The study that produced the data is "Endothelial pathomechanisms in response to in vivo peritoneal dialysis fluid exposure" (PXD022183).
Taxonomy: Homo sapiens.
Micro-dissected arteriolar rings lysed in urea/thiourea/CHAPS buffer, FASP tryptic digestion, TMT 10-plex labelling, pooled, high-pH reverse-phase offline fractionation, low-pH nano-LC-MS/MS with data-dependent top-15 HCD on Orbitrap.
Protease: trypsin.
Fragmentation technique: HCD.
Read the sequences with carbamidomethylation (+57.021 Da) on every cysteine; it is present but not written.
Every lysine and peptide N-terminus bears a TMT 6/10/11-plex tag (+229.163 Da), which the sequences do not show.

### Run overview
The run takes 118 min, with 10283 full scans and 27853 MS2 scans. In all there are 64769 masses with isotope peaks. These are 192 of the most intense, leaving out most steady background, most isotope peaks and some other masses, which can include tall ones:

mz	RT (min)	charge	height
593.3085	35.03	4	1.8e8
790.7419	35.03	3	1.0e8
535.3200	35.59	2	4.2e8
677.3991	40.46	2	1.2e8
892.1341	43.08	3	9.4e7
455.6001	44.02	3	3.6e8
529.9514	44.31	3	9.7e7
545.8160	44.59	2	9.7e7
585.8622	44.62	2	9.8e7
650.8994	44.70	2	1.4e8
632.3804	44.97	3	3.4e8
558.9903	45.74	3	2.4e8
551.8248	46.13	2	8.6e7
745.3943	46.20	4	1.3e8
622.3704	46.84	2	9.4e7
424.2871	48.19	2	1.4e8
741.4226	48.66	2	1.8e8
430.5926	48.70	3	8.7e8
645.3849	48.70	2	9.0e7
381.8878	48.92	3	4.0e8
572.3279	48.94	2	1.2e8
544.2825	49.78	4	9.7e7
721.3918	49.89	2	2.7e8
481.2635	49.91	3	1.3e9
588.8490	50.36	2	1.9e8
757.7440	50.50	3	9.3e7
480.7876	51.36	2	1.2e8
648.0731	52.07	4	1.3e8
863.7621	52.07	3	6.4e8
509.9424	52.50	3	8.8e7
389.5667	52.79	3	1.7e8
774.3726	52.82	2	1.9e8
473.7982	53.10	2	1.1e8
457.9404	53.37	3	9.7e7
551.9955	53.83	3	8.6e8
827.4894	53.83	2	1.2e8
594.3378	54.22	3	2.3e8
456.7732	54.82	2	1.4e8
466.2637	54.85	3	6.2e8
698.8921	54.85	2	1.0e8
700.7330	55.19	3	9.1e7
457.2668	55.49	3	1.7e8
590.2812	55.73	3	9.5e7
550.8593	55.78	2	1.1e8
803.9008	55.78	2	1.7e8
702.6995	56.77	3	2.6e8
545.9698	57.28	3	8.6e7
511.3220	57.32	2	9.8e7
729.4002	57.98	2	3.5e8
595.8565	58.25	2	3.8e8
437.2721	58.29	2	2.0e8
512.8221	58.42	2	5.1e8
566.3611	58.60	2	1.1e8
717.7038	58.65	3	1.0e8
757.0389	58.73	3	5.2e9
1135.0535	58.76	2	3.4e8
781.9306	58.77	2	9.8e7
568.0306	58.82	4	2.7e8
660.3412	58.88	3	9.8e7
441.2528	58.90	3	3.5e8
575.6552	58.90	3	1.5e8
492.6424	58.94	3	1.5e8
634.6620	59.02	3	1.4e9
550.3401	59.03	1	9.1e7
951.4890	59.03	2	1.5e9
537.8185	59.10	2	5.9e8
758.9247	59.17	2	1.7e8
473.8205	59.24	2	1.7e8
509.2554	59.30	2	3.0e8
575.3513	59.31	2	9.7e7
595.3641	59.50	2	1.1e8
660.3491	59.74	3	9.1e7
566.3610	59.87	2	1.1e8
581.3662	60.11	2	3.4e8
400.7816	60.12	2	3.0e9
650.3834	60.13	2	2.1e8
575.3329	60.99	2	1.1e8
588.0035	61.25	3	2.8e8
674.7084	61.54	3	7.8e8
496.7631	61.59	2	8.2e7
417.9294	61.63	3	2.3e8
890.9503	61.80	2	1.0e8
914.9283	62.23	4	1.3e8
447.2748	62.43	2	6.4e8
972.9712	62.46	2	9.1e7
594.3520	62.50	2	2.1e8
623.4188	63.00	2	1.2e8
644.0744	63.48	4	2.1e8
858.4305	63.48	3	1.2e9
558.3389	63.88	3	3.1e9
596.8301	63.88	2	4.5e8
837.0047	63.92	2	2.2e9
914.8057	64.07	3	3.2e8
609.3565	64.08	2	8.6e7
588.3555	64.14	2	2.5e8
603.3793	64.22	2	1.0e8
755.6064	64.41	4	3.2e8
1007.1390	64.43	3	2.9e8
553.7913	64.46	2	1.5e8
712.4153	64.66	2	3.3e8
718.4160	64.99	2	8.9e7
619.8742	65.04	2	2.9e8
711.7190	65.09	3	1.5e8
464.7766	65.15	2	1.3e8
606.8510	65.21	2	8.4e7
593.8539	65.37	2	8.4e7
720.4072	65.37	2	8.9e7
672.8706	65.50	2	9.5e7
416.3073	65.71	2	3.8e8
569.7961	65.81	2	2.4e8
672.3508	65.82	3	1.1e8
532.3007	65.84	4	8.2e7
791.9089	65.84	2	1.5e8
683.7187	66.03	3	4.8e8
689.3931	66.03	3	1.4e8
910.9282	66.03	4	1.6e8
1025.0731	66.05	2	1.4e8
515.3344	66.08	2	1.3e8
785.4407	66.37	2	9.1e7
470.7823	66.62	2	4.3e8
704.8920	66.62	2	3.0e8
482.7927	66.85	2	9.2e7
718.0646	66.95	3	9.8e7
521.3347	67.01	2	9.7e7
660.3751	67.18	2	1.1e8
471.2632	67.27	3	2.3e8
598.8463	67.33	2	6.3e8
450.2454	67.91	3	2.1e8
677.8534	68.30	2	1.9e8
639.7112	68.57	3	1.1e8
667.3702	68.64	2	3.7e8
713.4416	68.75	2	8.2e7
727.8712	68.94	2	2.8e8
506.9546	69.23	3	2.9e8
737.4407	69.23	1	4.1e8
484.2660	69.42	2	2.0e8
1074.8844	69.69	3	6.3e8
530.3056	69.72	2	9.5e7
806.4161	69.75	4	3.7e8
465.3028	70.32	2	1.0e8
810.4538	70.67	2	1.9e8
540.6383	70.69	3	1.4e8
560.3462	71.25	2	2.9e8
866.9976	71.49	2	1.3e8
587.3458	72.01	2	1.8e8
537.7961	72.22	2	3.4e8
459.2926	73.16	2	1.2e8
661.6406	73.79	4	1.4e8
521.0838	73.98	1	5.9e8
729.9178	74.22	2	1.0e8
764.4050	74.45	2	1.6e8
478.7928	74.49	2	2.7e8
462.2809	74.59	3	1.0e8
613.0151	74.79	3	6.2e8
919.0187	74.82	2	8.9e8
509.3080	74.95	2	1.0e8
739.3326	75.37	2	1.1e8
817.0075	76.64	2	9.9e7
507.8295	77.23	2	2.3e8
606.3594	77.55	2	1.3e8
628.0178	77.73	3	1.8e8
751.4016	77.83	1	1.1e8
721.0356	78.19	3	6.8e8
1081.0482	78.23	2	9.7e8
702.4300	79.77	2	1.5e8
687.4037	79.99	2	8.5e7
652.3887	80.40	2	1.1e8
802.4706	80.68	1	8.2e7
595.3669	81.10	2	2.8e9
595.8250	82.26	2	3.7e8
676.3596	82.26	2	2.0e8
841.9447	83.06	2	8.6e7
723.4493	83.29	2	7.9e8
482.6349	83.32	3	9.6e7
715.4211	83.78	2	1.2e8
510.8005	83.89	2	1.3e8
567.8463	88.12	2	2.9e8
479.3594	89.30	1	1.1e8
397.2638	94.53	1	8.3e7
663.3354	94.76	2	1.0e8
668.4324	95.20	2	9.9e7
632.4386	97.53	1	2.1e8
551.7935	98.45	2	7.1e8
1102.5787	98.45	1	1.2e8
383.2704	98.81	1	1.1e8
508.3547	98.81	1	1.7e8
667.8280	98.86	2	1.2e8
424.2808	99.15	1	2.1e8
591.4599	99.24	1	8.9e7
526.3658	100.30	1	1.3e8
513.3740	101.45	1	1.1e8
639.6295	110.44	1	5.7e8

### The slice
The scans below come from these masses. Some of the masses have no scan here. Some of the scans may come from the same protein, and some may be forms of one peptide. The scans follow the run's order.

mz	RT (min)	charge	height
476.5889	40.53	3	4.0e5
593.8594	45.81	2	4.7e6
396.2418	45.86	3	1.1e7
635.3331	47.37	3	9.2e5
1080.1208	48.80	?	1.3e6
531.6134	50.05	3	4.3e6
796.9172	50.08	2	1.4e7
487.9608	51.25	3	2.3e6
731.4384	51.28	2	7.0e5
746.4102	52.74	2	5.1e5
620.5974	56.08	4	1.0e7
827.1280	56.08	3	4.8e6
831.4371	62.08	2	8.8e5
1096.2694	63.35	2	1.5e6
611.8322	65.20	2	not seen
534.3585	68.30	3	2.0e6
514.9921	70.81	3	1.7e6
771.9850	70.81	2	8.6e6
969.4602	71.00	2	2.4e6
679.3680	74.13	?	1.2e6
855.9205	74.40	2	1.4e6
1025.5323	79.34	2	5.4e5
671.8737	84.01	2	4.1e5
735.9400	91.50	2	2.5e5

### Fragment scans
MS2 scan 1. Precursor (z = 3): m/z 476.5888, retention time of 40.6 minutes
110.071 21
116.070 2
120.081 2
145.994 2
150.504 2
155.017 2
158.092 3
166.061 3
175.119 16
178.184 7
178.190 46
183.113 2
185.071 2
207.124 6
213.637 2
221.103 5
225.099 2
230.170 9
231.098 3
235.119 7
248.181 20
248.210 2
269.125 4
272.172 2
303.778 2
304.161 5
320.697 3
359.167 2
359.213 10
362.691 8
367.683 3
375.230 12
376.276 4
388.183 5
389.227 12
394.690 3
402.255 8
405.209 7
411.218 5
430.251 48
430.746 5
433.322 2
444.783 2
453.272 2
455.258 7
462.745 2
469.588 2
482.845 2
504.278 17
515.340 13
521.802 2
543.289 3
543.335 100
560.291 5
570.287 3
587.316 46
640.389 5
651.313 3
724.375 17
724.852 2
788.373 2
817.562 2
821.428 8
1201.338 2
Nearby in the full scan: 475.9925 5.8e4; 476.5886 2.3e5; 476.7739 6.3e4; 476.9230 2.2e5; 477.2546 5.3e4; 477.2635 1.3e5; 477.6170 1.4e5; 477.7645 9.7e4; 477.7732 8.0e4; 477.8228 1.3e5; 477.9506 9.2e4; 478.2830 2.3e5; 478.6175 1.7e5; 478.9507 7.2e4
Fragment assignments: 158.092 -> y1-NH3, 175.119 -> y1, 230.170 -> tag ion, 272.172 -> y5++, 320.697 -> y6++, 359.213 -> b1, 375.230 -> y3, 455.258 -> y9++, 543.335 -> y5, 640.389 -> y6, 788.373 -> b5
Leading candidate: ECAPTPAPVTR
Assignment confidence: fair, 80%
From: Ankyrin repeat domain-containing protein 11 (ANKRD11, Q6UB99), if the peptide is right

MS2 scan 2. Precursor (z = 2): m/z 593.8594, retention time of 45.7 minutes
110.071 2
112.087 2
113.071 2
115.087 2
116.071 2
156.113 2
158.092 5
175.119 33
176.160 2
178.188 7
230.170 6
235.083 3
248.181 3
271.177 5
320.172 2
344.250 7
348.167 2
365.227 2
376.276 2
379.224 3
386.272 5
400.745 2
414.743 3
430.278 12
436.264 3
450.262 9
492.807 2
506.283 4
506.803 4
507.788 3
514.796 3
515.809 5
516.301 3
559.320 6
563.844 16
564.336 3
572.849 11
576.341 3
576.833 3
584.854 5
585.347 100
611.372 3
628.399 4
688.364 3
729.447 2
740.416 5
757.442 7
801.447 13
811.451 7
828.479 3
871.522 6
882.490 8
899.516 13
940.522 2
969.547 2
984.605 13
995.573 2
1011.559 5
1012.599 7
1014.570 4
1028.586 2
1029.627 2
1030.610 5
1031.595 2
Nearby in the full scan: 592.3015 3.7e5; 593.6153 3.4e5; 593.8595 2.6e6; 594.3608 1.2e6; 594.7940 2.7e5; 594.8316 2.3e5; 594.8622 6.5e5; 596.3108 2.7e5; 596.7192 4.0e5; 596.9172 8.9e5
Fragment assignments: 112.087 -> immonium R-NH3, 158.092 -> y1-NH3, 175.119 -> y1, 230.170 -> tag ion, 271.177 -> y2-NH3, 379.224 -> b4++, 386.272 -> b1, 414.743 -> b5++, 430.278 -> y4, 450.262 -> b6++, 506.803 -> b7++, 559.320 -> y5, 584.854 -> parent-H2O++, 585.347 -> parent-NH3++, 611.372 -> b3-NH3, 628.399 -> b3, 688.364 -> y6, 729.447 -> a4, 740.416 -> b4-NH3, 757.442 -> b4, 801.447 -> y7, 811.451 -> b5-NH3, 828.479 -> b5, 871.522 -> a6, 882.490 -> b6-NH3, 899.516 -> b6, 984.605 -> a7, 995.573 -> b7-NH3, 1012.599 -> b7
Leading candidate: RLEEAALR
Assignment confidence: firm, 99%
From: PAT complex subunit CCDC47 (CCDC47, Q96A33)

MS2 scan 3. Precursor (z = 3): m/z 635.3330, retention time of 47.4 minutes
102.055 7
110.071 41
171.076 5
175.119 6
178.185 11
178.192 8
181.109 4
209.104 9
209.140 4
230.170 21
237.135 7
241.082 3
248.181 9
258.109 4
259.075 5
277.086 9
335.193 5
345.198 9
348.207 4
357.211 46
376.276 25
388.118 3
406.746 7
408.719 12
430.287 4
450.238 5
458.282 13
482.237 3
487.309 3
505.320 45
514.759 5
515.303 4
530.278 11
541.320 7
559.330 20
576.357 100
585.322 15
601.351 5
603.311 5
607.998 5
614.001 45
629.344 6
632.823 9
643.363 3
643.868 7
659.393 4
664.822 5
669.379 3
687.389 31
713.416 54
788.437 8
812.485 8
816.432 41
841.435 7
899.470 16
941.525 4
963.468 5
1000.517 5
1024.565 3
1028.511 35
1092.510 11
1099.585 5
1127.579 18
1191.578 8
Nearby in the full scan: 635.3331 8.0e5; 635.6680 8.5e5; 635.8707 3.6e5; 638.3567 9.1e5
Fragment assignments: 102.055 -> immonium E, 110.071 -> immonium H, 181.109 -> int. HA-CO, 209.104 -> int. HA, 209.140 -> int. VH-CO, 230.170 -> tag ion, 237.135 -> int. VH, 258.109 -> int. QE, 259.075 -> int. EM(+15.99)-H2O, 277.086 -> int. EM(+15.99), 345.198 -> b1, 348.207 -> y4-H2O++, 357.211 -> y4++, 376.276 -> y1, 406.746 -> y5++, 430.287 -> a2, 458.282 -> b2, 487.309 -> y2-H2O, 505.320 -> y2, 541.320 -> b3-H2O, 559.330 -> b3, 576.357 -> y3, 614.001 -> parent-CH4SO+++, 659.393 -> a4, 664.822 -> b9++, 669.379 -> b4-H2O, 687.389 -> b4, 713.416 -> y4, 788.437 -> a5, 812.485 -> y5, 816.432 -> b5, 899.470 -> b6-CH4SO, 941.525 -> y6, 963.468 -> b6, 1024.565 -> y7-CH4SO, 1028.511 -> b7-CH4SO, 1092.510 -> b7, 1127.579 -> b8-CH4SO, 1191.578 -> b8
Leading candidate: DLTQEM(+15.99)EVHAEK
Assignment confidence: firm, 99%
From: Utrophin (UTRN, P46939)

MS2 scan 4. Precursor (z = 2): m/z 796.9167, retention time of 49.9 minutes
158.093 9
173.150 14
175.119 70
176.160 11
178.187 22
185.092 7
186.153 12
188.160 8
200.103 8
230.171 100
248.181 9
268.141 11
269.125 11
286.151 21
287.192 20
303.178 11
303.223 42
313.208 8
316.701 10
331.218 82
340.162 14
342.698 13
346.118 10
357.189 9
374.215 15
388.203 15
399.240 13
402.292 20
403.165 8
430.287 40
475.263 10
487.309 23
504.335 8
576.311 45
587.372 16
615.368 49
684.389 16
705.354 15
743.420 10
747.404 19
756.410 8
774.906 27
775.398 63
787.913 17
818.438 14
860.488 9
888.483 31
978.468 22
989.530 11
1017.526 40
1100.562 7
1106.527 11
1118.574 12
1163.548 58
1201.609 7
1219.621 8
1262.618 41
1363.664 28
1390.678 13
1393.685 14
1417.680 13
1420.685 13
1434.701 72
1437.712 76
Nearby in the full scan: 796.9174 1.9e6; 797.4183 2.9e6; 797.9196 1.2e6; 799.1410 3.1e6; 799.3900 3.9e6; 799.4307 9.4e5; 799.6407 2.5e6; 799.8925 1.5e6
Fragment assignments: 158.093 -> y1-NH3, 175.119 -> y1, 200.103 -> int. AQ, 230.171 -> tag ion, 286.151 -> y2-NH3, 303.178 -> y2, 303.223 -> a1, 331.218 -> b1, 346.118 -> int. GQC, 357.189 -> y3-NH3, 374.215 -> y3, 402.292 -> a2, 403.165 -> int. CLE, 430.287 -> b2, 475.263 -> y4, 487.309 -> b3, 576.311 -> y5, 587.372 -> a4, 615.368 -> b4, 705.354 -> y6, 747.404 -> a5, 775.398 -> b5, 787.913 -> parent-H2O++, 818.438 -> y7, 860.488 -> a6, 888.483 -> b6, 978.468 -> y8, 989.530 -> a7, 1017.526 -> b7, 1100.562 -> b8-H2O, 1106.527 -> y9, 1118.574 -> b8, 1163.548 -> y10, 1201.609 -> b9-H2O, 1219.621 -> b9, 1262.618 -> y11
Leading candidate: TVGQCLETTAQR
Assignment confidence: firm, 99%
From: Medium-chain acyl-CoA ligase ACSF2, mitochondrial (ACSF2, Q96CM8)

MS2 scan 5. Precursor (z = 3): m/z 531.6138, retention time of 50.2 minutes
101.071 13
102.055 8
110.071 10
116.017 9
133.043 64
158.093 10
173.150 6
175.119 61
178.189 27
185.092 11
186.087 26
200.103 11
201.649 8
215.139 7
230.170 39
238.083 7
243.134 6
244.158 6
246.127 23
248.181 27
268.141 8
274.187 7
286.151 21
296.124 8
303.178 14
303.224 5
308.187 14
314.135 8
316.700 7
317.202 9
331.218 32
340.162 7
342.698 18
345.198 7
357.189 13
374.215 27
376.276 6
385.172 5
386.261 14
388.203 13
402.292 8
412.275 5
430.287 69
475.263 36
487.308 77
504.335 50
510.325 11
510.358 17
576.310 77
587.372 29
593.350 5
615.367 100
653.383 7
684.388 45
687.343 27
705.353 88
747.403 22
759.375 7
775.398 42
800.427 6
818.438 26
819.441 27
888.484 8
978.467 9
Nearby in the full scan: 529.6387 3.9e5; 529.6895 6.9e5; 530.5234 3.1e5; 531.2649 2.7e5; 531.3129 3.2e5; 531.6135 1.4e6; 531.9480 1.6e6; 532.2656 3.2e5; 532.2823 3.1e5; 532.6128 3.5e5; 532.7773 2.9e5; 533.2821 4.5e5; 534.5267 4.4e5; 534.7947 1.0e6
Same neutral mass as scan 4, at another charge and at about the same time. Recurring here: that scan's y1, y2, y3, y4, y5, y6, y7 and y8.
Fragment assignments: 101.071 -> immonium Q, 102.055 -> immonium E, 133.043 -> immonium C(cam), 158.093 -> y1-NH3, 175.119 -> y1, 186.087 -> int. GQ, 200.103 -> int. AQ, 215.139 -> int. LE-CO, 230.170 -> tag ion, 243.134 -> int. LE, 286.151 -> y2-NH3, 303.178 -> y2, 303.224 -> a1, 331.218 -> b1, 357.189 -> y3-NH3, 374.215 -> y3, 402.292 -> a2, 412.275 -> b2-H2O, 430.287 -> b2, 475.263 -> y4, 487.308 -> b3, 576.310 -> y5, 587.372 -> a4, 615.367 -> b4, 687.343 -> y6-H2O, 705.353 -> y6, 747.403 -> a5, 775.398 -> b5, 800.427 -> y7-H2O, 818.438 -> y7, 819.441 -> y7 13C, 888.484 -> b6, 978.467 -> y8
Leading candidate: TVGQCLETTAQR
Assignment confidence: firm, 99%
From: Medium-chain acyl-CoA ligase ACSF2, mitochondrial (ACSF2, Q96CM8)

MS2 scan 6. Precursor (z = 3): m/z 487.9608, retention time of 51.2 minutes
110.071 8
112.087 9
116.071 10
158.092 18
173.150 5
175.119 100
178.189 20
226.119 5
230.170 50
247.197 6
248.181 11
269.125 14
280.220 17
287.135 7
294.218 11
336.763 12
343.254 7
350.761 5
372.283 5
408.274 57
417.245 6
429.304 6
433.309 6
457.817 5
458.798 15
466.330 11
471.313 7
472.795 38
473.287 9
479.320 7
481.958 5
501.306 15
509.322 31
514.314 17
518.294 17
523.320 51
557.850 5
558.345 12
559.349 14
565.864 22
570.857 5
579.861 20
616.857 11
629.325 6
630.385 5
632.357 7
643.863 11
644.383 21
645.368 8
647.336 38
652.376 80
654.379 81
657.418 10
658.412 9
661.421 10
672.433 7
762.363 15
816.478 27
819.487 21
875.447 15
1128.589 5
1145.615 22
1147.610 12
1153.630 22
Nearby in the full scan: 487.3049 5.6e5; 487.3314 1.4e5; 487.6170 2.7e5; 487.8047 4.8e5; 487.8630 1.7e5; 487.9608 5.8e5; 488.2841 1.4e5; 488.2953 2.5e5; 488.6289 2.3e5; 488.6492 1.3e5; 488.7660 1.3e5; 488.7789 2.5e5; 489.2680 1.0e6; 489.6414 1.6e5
Fragment assignments: 112.087 -> immonium R-NH3, 158.092 -> y1-NH3, 175.119 -> y1, 230.170 -> tag ion, 287.135 -> y2-NH3, 294.218 -> b1++, 350.761 -> b2++, 408.274 -> b3++, 417.245 -> y3, 472.795 -> b4++, 481.958 -> parent-H2O+++, 514.314 -> b5-H2O++, 518.294 -> y4, 523.320 -> b5++, 570.857 -> b6-H2O++, 579.861 -> b6++, 629.325 -> y5-H2O, 644.383 -> b7++, 647.336 -> y5, 762.363 -> y6, 875.447 -> y7
Leading candidate: KIDETLER
Assignment confidence: firm, 99%
From: Dystrophin (DMD, P11532)

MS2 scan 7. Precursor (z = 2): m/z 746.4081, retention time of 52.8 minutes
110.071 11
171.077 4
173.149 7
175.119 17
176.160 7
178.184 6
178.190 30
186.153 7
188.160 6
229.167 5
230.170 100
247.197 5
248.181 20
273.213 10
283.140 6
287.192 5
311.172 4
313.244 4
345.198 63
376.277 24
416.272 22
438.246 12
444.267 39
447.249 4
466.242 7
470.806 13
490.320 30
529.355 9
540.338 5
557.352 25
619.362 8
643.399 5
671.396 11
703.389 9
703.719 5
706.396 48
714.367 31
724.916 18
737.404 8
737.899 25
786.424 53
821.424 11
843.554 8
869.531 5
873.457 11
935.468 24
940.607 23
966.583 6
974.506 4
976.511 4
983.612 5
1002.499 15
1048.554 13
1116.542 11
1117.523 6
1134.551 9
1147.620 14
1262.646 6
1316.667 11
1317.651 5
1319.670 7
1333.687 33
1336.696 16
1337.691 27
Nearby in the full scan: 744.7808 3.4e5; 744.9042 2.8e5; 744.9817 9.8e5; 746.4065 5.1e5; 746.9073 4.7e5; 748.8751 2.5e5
Fragment assignments: 230.170 -> tag ion, 345.198 -> b1, 376.277 -> y1, 416.272 -> a2, 444.267 -> b2, 490.320 -> y2, 529.355 -> a3, 557.352 -> b3, 619.362 -> y3, 643.399 -> a4, 671.396 -> b4, 706.396 -> y4, 737.404 -> parent-H2O++, 737.899 -> parent-NH3++, 786.424 -> b5, 821.424 -> y5, 873.457 -> b6, 935.468 -> y6, 974.506 -> a7, 1002.499 -> b7, 1048.554 -> y7, 1116.542 -> b8, 1147.620 -> y8
Leading candidate: DVLNDSENK
Assignment confidence: firm, 99%
From: Utrophin (UTRN, P46939)

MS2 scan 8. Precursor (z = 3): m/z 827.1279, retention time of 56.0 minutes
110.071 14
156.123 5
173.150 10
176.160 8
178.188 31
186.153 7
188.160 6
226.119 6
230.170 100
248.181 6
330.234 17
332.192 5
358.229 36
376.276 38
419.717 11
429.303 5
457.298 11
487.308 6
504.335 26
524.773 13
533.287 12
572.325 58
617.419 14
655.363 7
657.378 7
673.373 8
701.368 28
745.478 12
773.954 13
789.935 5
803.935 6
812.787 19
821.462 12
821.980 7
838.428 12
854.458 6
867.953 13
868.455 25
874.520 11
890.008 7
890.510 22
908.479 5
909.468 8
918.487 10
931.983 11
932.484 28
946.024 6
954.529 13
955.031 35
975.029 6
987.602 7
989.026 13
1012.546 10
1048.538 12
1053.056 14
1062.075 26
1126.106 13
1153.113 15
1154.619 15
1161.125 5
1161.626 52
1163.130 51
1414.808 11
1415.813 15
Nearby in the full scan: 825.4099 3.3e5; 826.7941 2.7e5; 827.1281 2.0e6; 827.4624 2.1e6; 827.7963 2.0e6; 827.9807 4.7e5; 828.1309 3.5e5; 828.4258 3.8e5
Fragment assignments: 110.071 -> immonium H, 226.119 -> int. PQ, 230.170 -> tag ion, 330.234 -> a1, 358.229 -> b1, 376.276 -> y1, 419.717 -> b5++, 429.303 -> a2, 457.298 -> b2, 487.308 -> y2-NH3, 504.335 -> y2, 524.773 -> b7-NH3++, 533.287 -> b7++, 572.325 -> b3, 617.419 -> y3, 673.373 -> a4, 701.368 -> b4, 745.478 -> y4, 838.428 -> b5, 867.953 -> b13++, 868.455 -> b13++ 13C, 874.520 -> y5, 890.008 -> y13++, 909.468 -> b6, 931.983 -> b14++, 946.024 -> y14-NH3++, 954.529 -> y14++, 987.602 -> y6, 1048.538 -> b7-NH3, 1053.056 -> y16-NH3++, 1414.808 -> y10, 1415.813 -> y10 13C
Leading candidate: QVDEHARPQTTLEQLQK
Assignment confidence: firm, 99%
From: 3-ketoacyl-CoA thiolase, mitochondrial (ACAA2, P42765)

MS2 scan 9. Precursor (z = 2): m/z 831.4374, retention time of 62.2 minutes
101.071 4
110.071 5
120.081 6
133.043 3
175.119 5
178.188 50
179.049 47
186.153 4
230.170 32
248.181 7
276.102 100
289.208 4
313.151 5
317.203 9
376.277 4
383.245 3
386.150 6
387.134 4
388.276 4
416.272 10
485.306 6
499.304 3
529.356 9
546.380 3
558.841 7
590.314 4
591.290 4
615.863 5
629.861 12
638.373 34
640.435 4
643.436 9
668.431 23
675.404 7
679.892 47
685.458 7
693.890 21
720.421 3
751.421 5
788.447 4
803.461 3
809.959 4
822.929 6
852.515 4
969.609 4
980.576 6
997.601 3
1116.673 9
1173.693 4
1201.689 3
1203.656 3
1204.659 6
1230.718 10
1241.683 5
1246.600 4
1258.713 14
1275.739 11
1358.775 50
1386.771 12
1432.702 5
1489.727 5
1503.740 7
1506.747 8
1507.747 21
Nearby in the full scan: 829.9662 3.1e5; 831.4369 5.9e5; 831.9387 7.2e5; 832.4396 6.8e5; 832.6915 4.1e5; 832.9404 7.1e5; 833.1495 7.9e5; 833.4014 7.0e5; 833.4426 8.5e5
Fragment assignments: 101.071 -> immonium Q, 120.081 -> immonium F, 133.043 -> immonium C(cam), 179.049 -> y1, 230.170 -> tag ion, 276.102 -> y2, 289.208 -> a1, 313.151 -> int. PSQ, 317.203 -> b1, 386.150 -> y3-H2O, 387.134 -> y3-NH3, 388.276 -> a2, 416.272 -> b2, 499.304 -> b7++, 529.356 -> b3, 629.861 -> b10++, 668.431 -> b4-NH3, 685.458 -> b4, 693.890 -> b11++, 822.929 -> parent-NH3++, 852.515 -> b6-NH3, 969.609 -> a7, 980.576 -> b7-NH3, 997.601 -> b7, 1173.693 -> a9, 1201.689 -> b9, 1230.718 -> a10, 1241.683 -> b10-NH3, 1246.600 -> y11, 1258.713 -> b10, 1358.775 -> a11, 1386.771 -> b11
Leading candidate: SVLRPSQFGGQPC
Assignment confidence: firm, 99%
From: Complement component C6 (C6, P13671)

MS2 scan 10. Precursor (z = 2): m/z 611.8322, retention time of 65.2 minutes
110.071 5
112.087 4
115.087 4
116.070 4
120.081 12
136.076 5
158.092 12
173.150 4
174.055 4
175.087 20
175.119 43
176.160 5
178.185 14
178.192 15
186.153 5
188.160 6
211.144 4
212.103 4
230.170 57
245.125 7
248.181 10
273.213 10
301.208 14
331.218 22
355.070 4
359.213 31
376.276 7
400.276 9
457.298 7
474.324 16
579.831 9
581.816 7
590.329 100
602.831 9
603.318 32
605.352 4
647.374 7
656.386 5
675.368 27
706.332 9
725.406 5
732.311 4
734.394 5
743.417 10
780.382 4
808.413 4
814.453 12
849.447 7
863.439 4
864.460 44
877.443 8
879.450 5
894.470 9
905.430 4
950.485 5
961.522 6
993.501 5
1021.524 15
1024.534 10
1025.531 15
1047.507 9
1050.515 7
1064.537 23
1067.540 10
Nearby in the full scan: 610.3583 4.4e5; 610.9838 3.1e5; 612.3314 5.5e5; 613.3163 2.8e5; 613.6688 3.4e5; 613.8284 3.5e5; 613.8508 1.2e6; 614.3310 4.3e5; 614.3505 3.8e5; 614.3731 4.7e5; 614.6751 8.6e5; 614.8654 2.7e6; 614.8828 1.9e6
Fragment assignments: 112.087 -> immonium R-NH3, 120.081 -> immonium F, 158.092 -> y1-NH3, 175.119 -> y1, 230.170 -> tag ion, 245.125 -> y2-NH3, 331.218 -> a1, 359.213 -> b1, 602.831 -> parent-H2O++, 603.318 -> parent-NH3++, 656.386 -> b4, 725.406 -> b5-H2O, 743.417 -> b5, 814.453 -> b6, 864.460 -> y8, 961.522 -> b7
Leading candidate: EPLSSAFSR
Assignment confidence: good, 90%
From: Eukaryotic peptide chain release factor GTP-binding subunit ERF3B (GSPT2, Q8IYD1)

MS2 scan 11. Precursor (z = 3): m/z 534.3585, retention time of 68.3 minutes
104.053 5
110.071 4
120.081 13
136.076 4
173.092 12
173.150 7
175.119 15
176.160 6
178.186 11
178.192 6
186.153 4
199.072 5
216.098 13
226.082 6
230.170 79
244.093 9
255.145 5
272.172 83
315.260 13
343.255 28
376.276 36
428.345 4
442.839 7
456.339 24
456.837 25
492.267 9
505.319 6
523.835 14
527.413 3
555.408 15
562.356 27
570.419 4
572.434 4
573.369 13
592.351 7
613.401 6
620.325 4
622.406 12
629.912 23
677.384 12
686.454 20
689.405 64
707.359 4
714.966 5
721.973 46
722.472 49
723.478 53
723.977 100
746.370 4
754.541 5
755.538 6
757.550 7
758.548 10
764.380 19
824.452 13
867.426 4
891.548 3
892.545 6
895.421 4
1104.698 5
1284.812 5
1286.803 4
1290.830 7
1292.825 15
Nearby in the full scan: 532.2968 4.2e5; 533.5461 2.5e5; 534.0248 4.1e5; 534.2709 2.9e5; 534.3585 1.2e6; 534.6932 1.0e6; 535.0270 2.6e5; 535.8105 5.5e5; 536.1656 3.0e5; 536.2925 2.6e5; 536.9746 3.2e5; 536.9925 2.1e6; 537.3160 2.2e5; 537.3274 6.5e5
Fragment assignments: 230.170 -> tag ion, 315.260 -> a1, 343.255 -> b1, 376.276 -> y1, 428.345 -> a2, 456.339 -> b2, 456.837 -> b4++, 505.319 -> y2, 523.835 -> y5++, 527.413 -> a3, 555.408 -> b3, 570.419 -> int. LVK, 573.369 -> y6++, 592.351 -> y3, 613.401 -> b7++, 629.912 -> y7++, 689.405 -> y4
Leading candidate: LLVKPSEK
Assignment confidence: firm, 99%
From: Platelet glycoprotein 4 (CD36, P16671)

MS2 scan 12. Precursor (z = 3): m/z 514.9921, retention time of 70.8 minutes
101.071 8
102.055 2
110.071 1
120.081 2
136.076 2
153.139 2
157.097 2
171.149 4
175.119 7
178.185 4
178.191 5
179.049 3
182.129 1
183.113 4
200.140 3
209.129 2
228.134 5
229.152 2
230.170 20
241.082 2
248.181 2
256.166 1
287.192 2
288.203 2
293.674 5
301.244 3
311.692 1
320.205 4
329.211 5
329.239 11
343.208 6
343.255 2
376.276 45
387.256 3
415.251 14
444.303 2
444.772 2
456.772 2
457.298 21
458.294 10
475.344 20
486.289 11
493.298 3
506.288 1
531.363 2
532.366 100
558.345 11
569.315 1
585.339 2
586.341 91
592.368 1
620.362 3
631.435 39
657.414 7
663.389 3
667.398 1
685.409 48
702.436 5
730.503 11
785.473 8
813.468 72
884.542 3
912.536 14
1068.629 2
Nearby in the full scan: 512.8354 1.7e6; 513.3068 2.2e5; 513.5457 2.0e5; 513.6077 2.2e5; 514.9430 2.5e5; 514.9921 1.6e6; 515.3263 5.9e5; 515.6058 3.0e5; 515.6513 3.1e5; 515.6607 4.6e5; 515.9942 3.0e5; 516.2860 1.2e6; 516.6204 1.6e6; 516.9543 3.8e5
Fragment assignments: 101.071 -> immonium Q, 102.055 -> immonium E, 157.097 -> int. VG, 200.140 -> int. VQ-CO, 228.134 -> int. VQ, 230.170 -> tag ion, 256.166 -> int. VVG, 301.244 -> a1, 329.239 -> b1, 376.276 -> y1, 457.298 -> b2, 475.344 -> y2, 532.366 -> y3, 558.345 -> a3, 569.315 -> b3-NH3, 586.341 -> b3, 631.435 -> y4, 657.414 -> a4, 667.398 -> b4-H2O, 685.409 -> b4, 730.503 -> y5, 785.473 -> a5, 813.468 -> b5, 884.542 -> a6, 912.536 -> b6, 1068.629 -> b8
Leading candidate: VQEVQVVGVK
Assignment confidence: firm, 99%
From: Medium-chain acyl-CoA ligase ACSF2, mitochondrial (ACSF2, Q96CM8)

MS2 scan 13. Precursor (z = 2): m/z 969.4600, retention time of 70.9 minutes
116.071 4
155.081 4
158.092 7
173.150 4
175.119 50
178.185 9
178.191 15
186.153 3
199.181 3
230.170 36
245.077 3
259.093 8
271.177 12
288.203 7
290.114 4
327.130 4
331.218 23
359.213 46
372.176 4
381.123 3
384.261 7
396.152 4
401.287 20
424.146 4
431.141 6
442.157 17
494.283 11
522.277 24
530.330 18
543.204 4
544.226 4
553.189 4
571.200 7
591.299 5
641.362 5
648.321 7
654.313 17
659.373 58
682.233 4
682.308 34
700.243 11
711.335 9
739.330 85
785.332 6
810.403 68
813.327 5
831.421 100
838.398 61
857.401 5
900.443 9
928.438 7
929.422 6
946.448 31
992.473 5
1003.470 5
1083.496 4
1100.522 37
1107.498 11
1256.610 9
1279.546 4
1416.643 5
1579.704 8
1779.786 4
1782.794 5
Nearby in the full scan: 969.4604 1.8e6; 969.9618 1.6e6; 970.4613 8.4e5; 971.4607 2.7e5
Fragment assignments: 155.081 -> int. PG, 158.092 -> y1-NH3, 175.119 -> y1, 230.170 -> tag ion, 245.077 -> int. DE, 259.093 -> int. EE, 271.177 -> y2-NH3, 288.203 -> y2, 327.130 -> int. PGDG, 331.218 -> a1, 359.213 -> b1, 372.176 -> int. EEL, 381.123 -> int. YCG, 384.261 -> y3-NH3, 401.287 -> y3, 431.141 -> int. GDEE, 442.157 -> int. PGDGD, 494.283 -> a2, 522.277 -> b2, 530.330 -> y4, 571.200 -> int. PGDGDE, 591.299 -> y11-H2O++, 641.362 -> y5-H2O, 654.313 -> a3, 659.373 -> y5, 682.308 -> b3, 711.335 -> a4, 739.330 -> b4, 810.403 -> a5, 831.421 -> y7, 838.398 -> b5, 928.438 -> y8-H2O, 929.422 -> y8-NH3, 946.448 -> y8, 992.473 -> b7, 1003.470 -> y9, 1083.496 -> y10-NH3, 1100.522 -> y10, 1107.498 -> b8, 1256.610 -> y12, 1279.546 -> b10, 1416.643 -> y13, 1579.704 -> y14
Leading candidate: EYCGVPGDGDEELLR
Assignment confidence: firm, 99%
From: Protein AMBP (AMBP, P02760)

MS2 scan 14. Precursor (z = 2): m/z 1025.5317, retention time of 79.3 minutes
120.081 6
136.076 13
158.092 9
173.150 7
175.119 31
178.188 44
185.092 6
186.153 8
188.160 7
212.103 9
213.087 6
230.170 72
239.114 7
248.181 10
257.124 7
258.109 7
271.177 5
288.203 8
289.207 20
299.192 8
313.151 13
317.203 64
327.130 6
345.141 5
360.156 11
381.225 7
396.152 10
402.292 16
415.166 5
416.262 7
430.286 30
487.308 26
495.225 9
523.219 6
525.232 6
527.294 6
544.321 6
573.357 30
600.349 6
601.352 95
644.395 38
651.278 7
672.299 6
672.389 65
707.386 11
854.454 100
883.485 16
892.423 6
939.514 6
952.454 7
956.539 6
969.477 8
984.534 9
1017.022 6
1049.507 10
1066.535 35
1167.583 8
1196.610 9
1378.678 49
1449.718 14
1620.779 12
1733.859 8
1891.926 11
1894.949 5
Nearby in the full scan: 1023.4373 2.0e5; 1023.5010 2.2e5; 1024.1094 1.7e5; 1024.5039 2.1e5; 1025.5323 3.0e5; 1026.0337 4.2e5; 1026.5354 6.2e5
Fragment assignments: 120.081 -> immonium F, 136.076 -> immonium Y, 158.092 -> y1-NH3, 175.119 -> y1, 185.092 -> int. PD-CO, 212.103 -> int. PN, 213.087 -> int. PD, 230.170 -> tag ion, 257.124 -> int. QQ, 271.177 -> y2-NH3, 288.203 -> y2, 289.207 -> a1, 313.151 -> int. PNT, 317.203 -> b1, 360.156 -> int. PDF, 402.292 -> a2, 416.262 -> y3, 430.286 -> b2, 487.308 -> b3, 523.219 -> int. PDFY, 525.232 -> int. PNTPD, 527.294 -> y4-NH3, 544.321 -> y4, 573.357 -> a4, 601.352 -> b4, 644.395 -> a5, 651.278 -> int. PDFYQ, 672.299 -> int. PNTPDF, 672.389 -> b5, 707.386 -> y5, 854.454 -> y6, 883.485 -> b7, 952.454 -> y7-NH3, 956.539 -> a8, 969.477 -> y7, 984.534 -> b8, 1017.022 -> parent-NH3++, 1049.507 -> y8-NH3, 1066.535 -> y8, 1167.583 -> y9, 1196.610 -> b10, 1378.678 -> y11, 1449.718 -> y12, 1620.779 -> y14, 1733.859 -> y15
Leading candidate: SLGNAPNTPDFYQQLR
Assignment confidence: firm, 99%
From: cGMP-inhibited 3',5'-cyclic phosphodiesterase 3B (PDE3B, Q13370)

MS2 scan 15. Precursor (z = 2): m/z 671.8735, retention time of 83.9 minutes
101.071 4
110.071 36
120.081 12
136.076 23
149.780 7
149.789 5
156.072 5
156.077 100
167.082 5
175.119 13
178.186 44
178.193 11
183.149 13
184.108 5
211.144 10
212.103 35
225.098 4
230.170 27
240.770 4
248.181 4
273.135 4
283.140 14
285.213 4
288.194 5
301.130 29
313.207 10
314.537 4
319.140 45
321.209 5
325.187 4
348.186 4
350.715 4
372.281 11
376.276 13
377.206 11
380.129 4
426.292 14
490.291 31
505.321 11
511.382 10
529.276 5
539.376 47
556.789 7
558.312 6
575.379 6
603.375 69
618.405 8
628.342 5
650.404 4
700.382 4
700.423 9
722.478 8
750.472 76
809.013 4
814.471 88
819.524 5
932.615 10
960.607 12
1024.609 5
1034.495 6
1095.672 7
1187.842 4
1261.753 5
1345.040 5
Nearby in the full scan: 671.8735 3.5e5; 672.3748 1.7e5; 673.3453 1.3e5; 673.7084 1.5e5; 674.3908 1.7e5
Fragment assignments: 110.071 -> immonium H, 136.076 -> immonium Y, 156.077 -> y1, 183.149 -> int. LP-CO, 184.108 -> int. PN-CO, 211.144 -> int. LP, 212.103 -> int. PN, 230.170 -> tag ion, 301.130 -> y2-H2O, 319.140 -> y2, 325.187 -> int. LPN, 377.206 -> b1, 426.292 -> b2-CH4SO, 490.291 -> b2, 529.276 -> y4, 539.376 -> b3-CH4SO, 575.379 -> a3, 603.375 -> b3, 700.423 -> b4, 750.472 -> b5-CH4SO, 814.471 -> b5, 960.607 -> b7-CH4SO, 1024.609 -> b7
Leading candidate: M(+15.99)ILPNPLYH
Assignment confidence: firm, 99%
From: Medium-chain acyl-CoA ligase ACSF2, mitochondrial (ACSF2, Q96CM8)

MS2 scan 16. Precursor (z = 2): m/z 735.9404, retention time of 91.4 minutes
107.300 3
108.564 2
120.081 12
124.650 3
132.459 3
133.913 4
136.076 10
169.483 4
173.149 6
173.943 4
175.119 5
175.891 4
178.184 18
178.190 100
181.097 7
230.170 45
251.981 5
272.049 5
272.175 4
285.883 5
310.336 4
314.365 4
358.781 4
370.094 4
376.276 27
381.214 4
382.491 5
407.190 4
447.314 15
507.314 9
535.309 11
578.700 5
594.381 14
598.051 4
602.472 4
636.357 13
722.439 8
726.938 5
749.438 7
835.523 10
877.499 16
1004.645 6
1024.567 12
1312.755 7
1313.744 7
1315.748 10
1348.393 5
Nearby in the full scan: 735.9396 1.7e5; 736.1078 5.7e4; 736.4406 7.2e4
Fragment assignments: 120.081 -> immonium F, 230.170 -> tag ion, 376.276 -> y1, 447.314 -> y2, 507.314 -> a3, 535.309 -> b3, 594.381 -> y3, 636.357 -> b4, 722.439 -> y4, 726.938 -> parent-H2O++, 749.438 -> b5, 835.523 -> y5, 877.499 -> b6, 1024.567 -> b7
Leading candidate: TGFTLQFAK
Assignment confidence: firm, 99%
From: Platelet glycoprotein 4 (CD36, P16671)

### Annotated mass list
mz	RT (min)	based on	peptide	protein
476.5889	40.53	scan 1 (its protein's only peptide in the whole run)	ECAPTPAPVTR (uncertain)	ANKRD11, if the peptide is right (rests on one peptide)
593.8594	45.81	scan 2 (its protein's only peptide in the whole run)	RLEEAALR	CCDC47 (rests on one peptide)
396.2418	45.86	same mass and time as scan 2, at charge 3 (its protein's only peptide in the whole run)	RLEEAALR	CCDC47 (rests on one peptide)
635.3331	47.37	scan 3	DLTQEM(+15.99)EVHAEK	UTRN
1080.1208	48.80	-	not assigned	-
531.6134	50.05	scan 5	TVGQCLETTAQR	ACSF2
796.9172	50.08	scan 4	TVGQCLETTAQR	ACSF2
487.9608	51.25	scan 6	KIDETLER	DMD
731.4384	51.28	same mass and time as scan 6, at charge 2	KIDETLER	DMD
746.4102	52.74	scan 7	DVLNDSENK	UTRN
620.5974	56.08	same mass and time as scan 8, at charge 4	QVDEHARPQTTLEQLQK	ACAA2
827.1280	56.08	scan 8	QVDEHARPQTTLEQLQK	ACAA2
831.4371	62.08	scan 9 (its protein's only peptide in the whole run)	SVLRPSQFGGQPC	C6 (rests on one peptide)
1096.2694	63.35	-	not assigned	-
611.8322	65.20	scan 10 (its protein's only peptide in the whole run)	EPLSSAFSR	GSPT2 (rests on one peptide)
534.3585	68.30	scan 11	LLVKPSEK	CD36
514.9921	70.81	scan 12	VQEVQVVGVK	ACSF2
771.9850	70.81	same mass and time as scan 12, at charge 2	VQEVQVVGVK	ACSF2
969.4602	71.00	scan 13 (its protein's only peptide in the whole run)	EYCGVPGDGDEELLR	AMBP (rests on one peptide)
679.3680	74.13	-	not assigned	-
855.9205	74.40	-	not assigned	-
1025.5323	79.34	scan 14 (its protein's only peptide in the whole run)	SLGNAPNTPDFYQQLR	PDE3B (rests on one peptide)
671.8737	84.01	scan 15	M(+15.99)ILPNPLYH	ACSF2
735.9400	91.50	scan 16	TGFTLQFAK	CD36

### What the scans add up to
- Scans 3 and 7: 2 peptides of Utrophin (UTRN, P46939). These scans cover residues 921-929 and 2124-2135 of its 3433 residues.
- Scans 4, 5, 12 and 15: 3 peptides of Medium-chain acyl-CoA ligase ACSF2, mitochondrial (ACSF2, Q96CM8). These scans cover residues 73-84, 303-311 and 535-544 of its 615 residues.
- Scans 11 and 16: 2 peptides of Platelet glycoprotein 4 (CD36, P16671). These scans cover residues 377-385 and 391-398 of its 472 residues.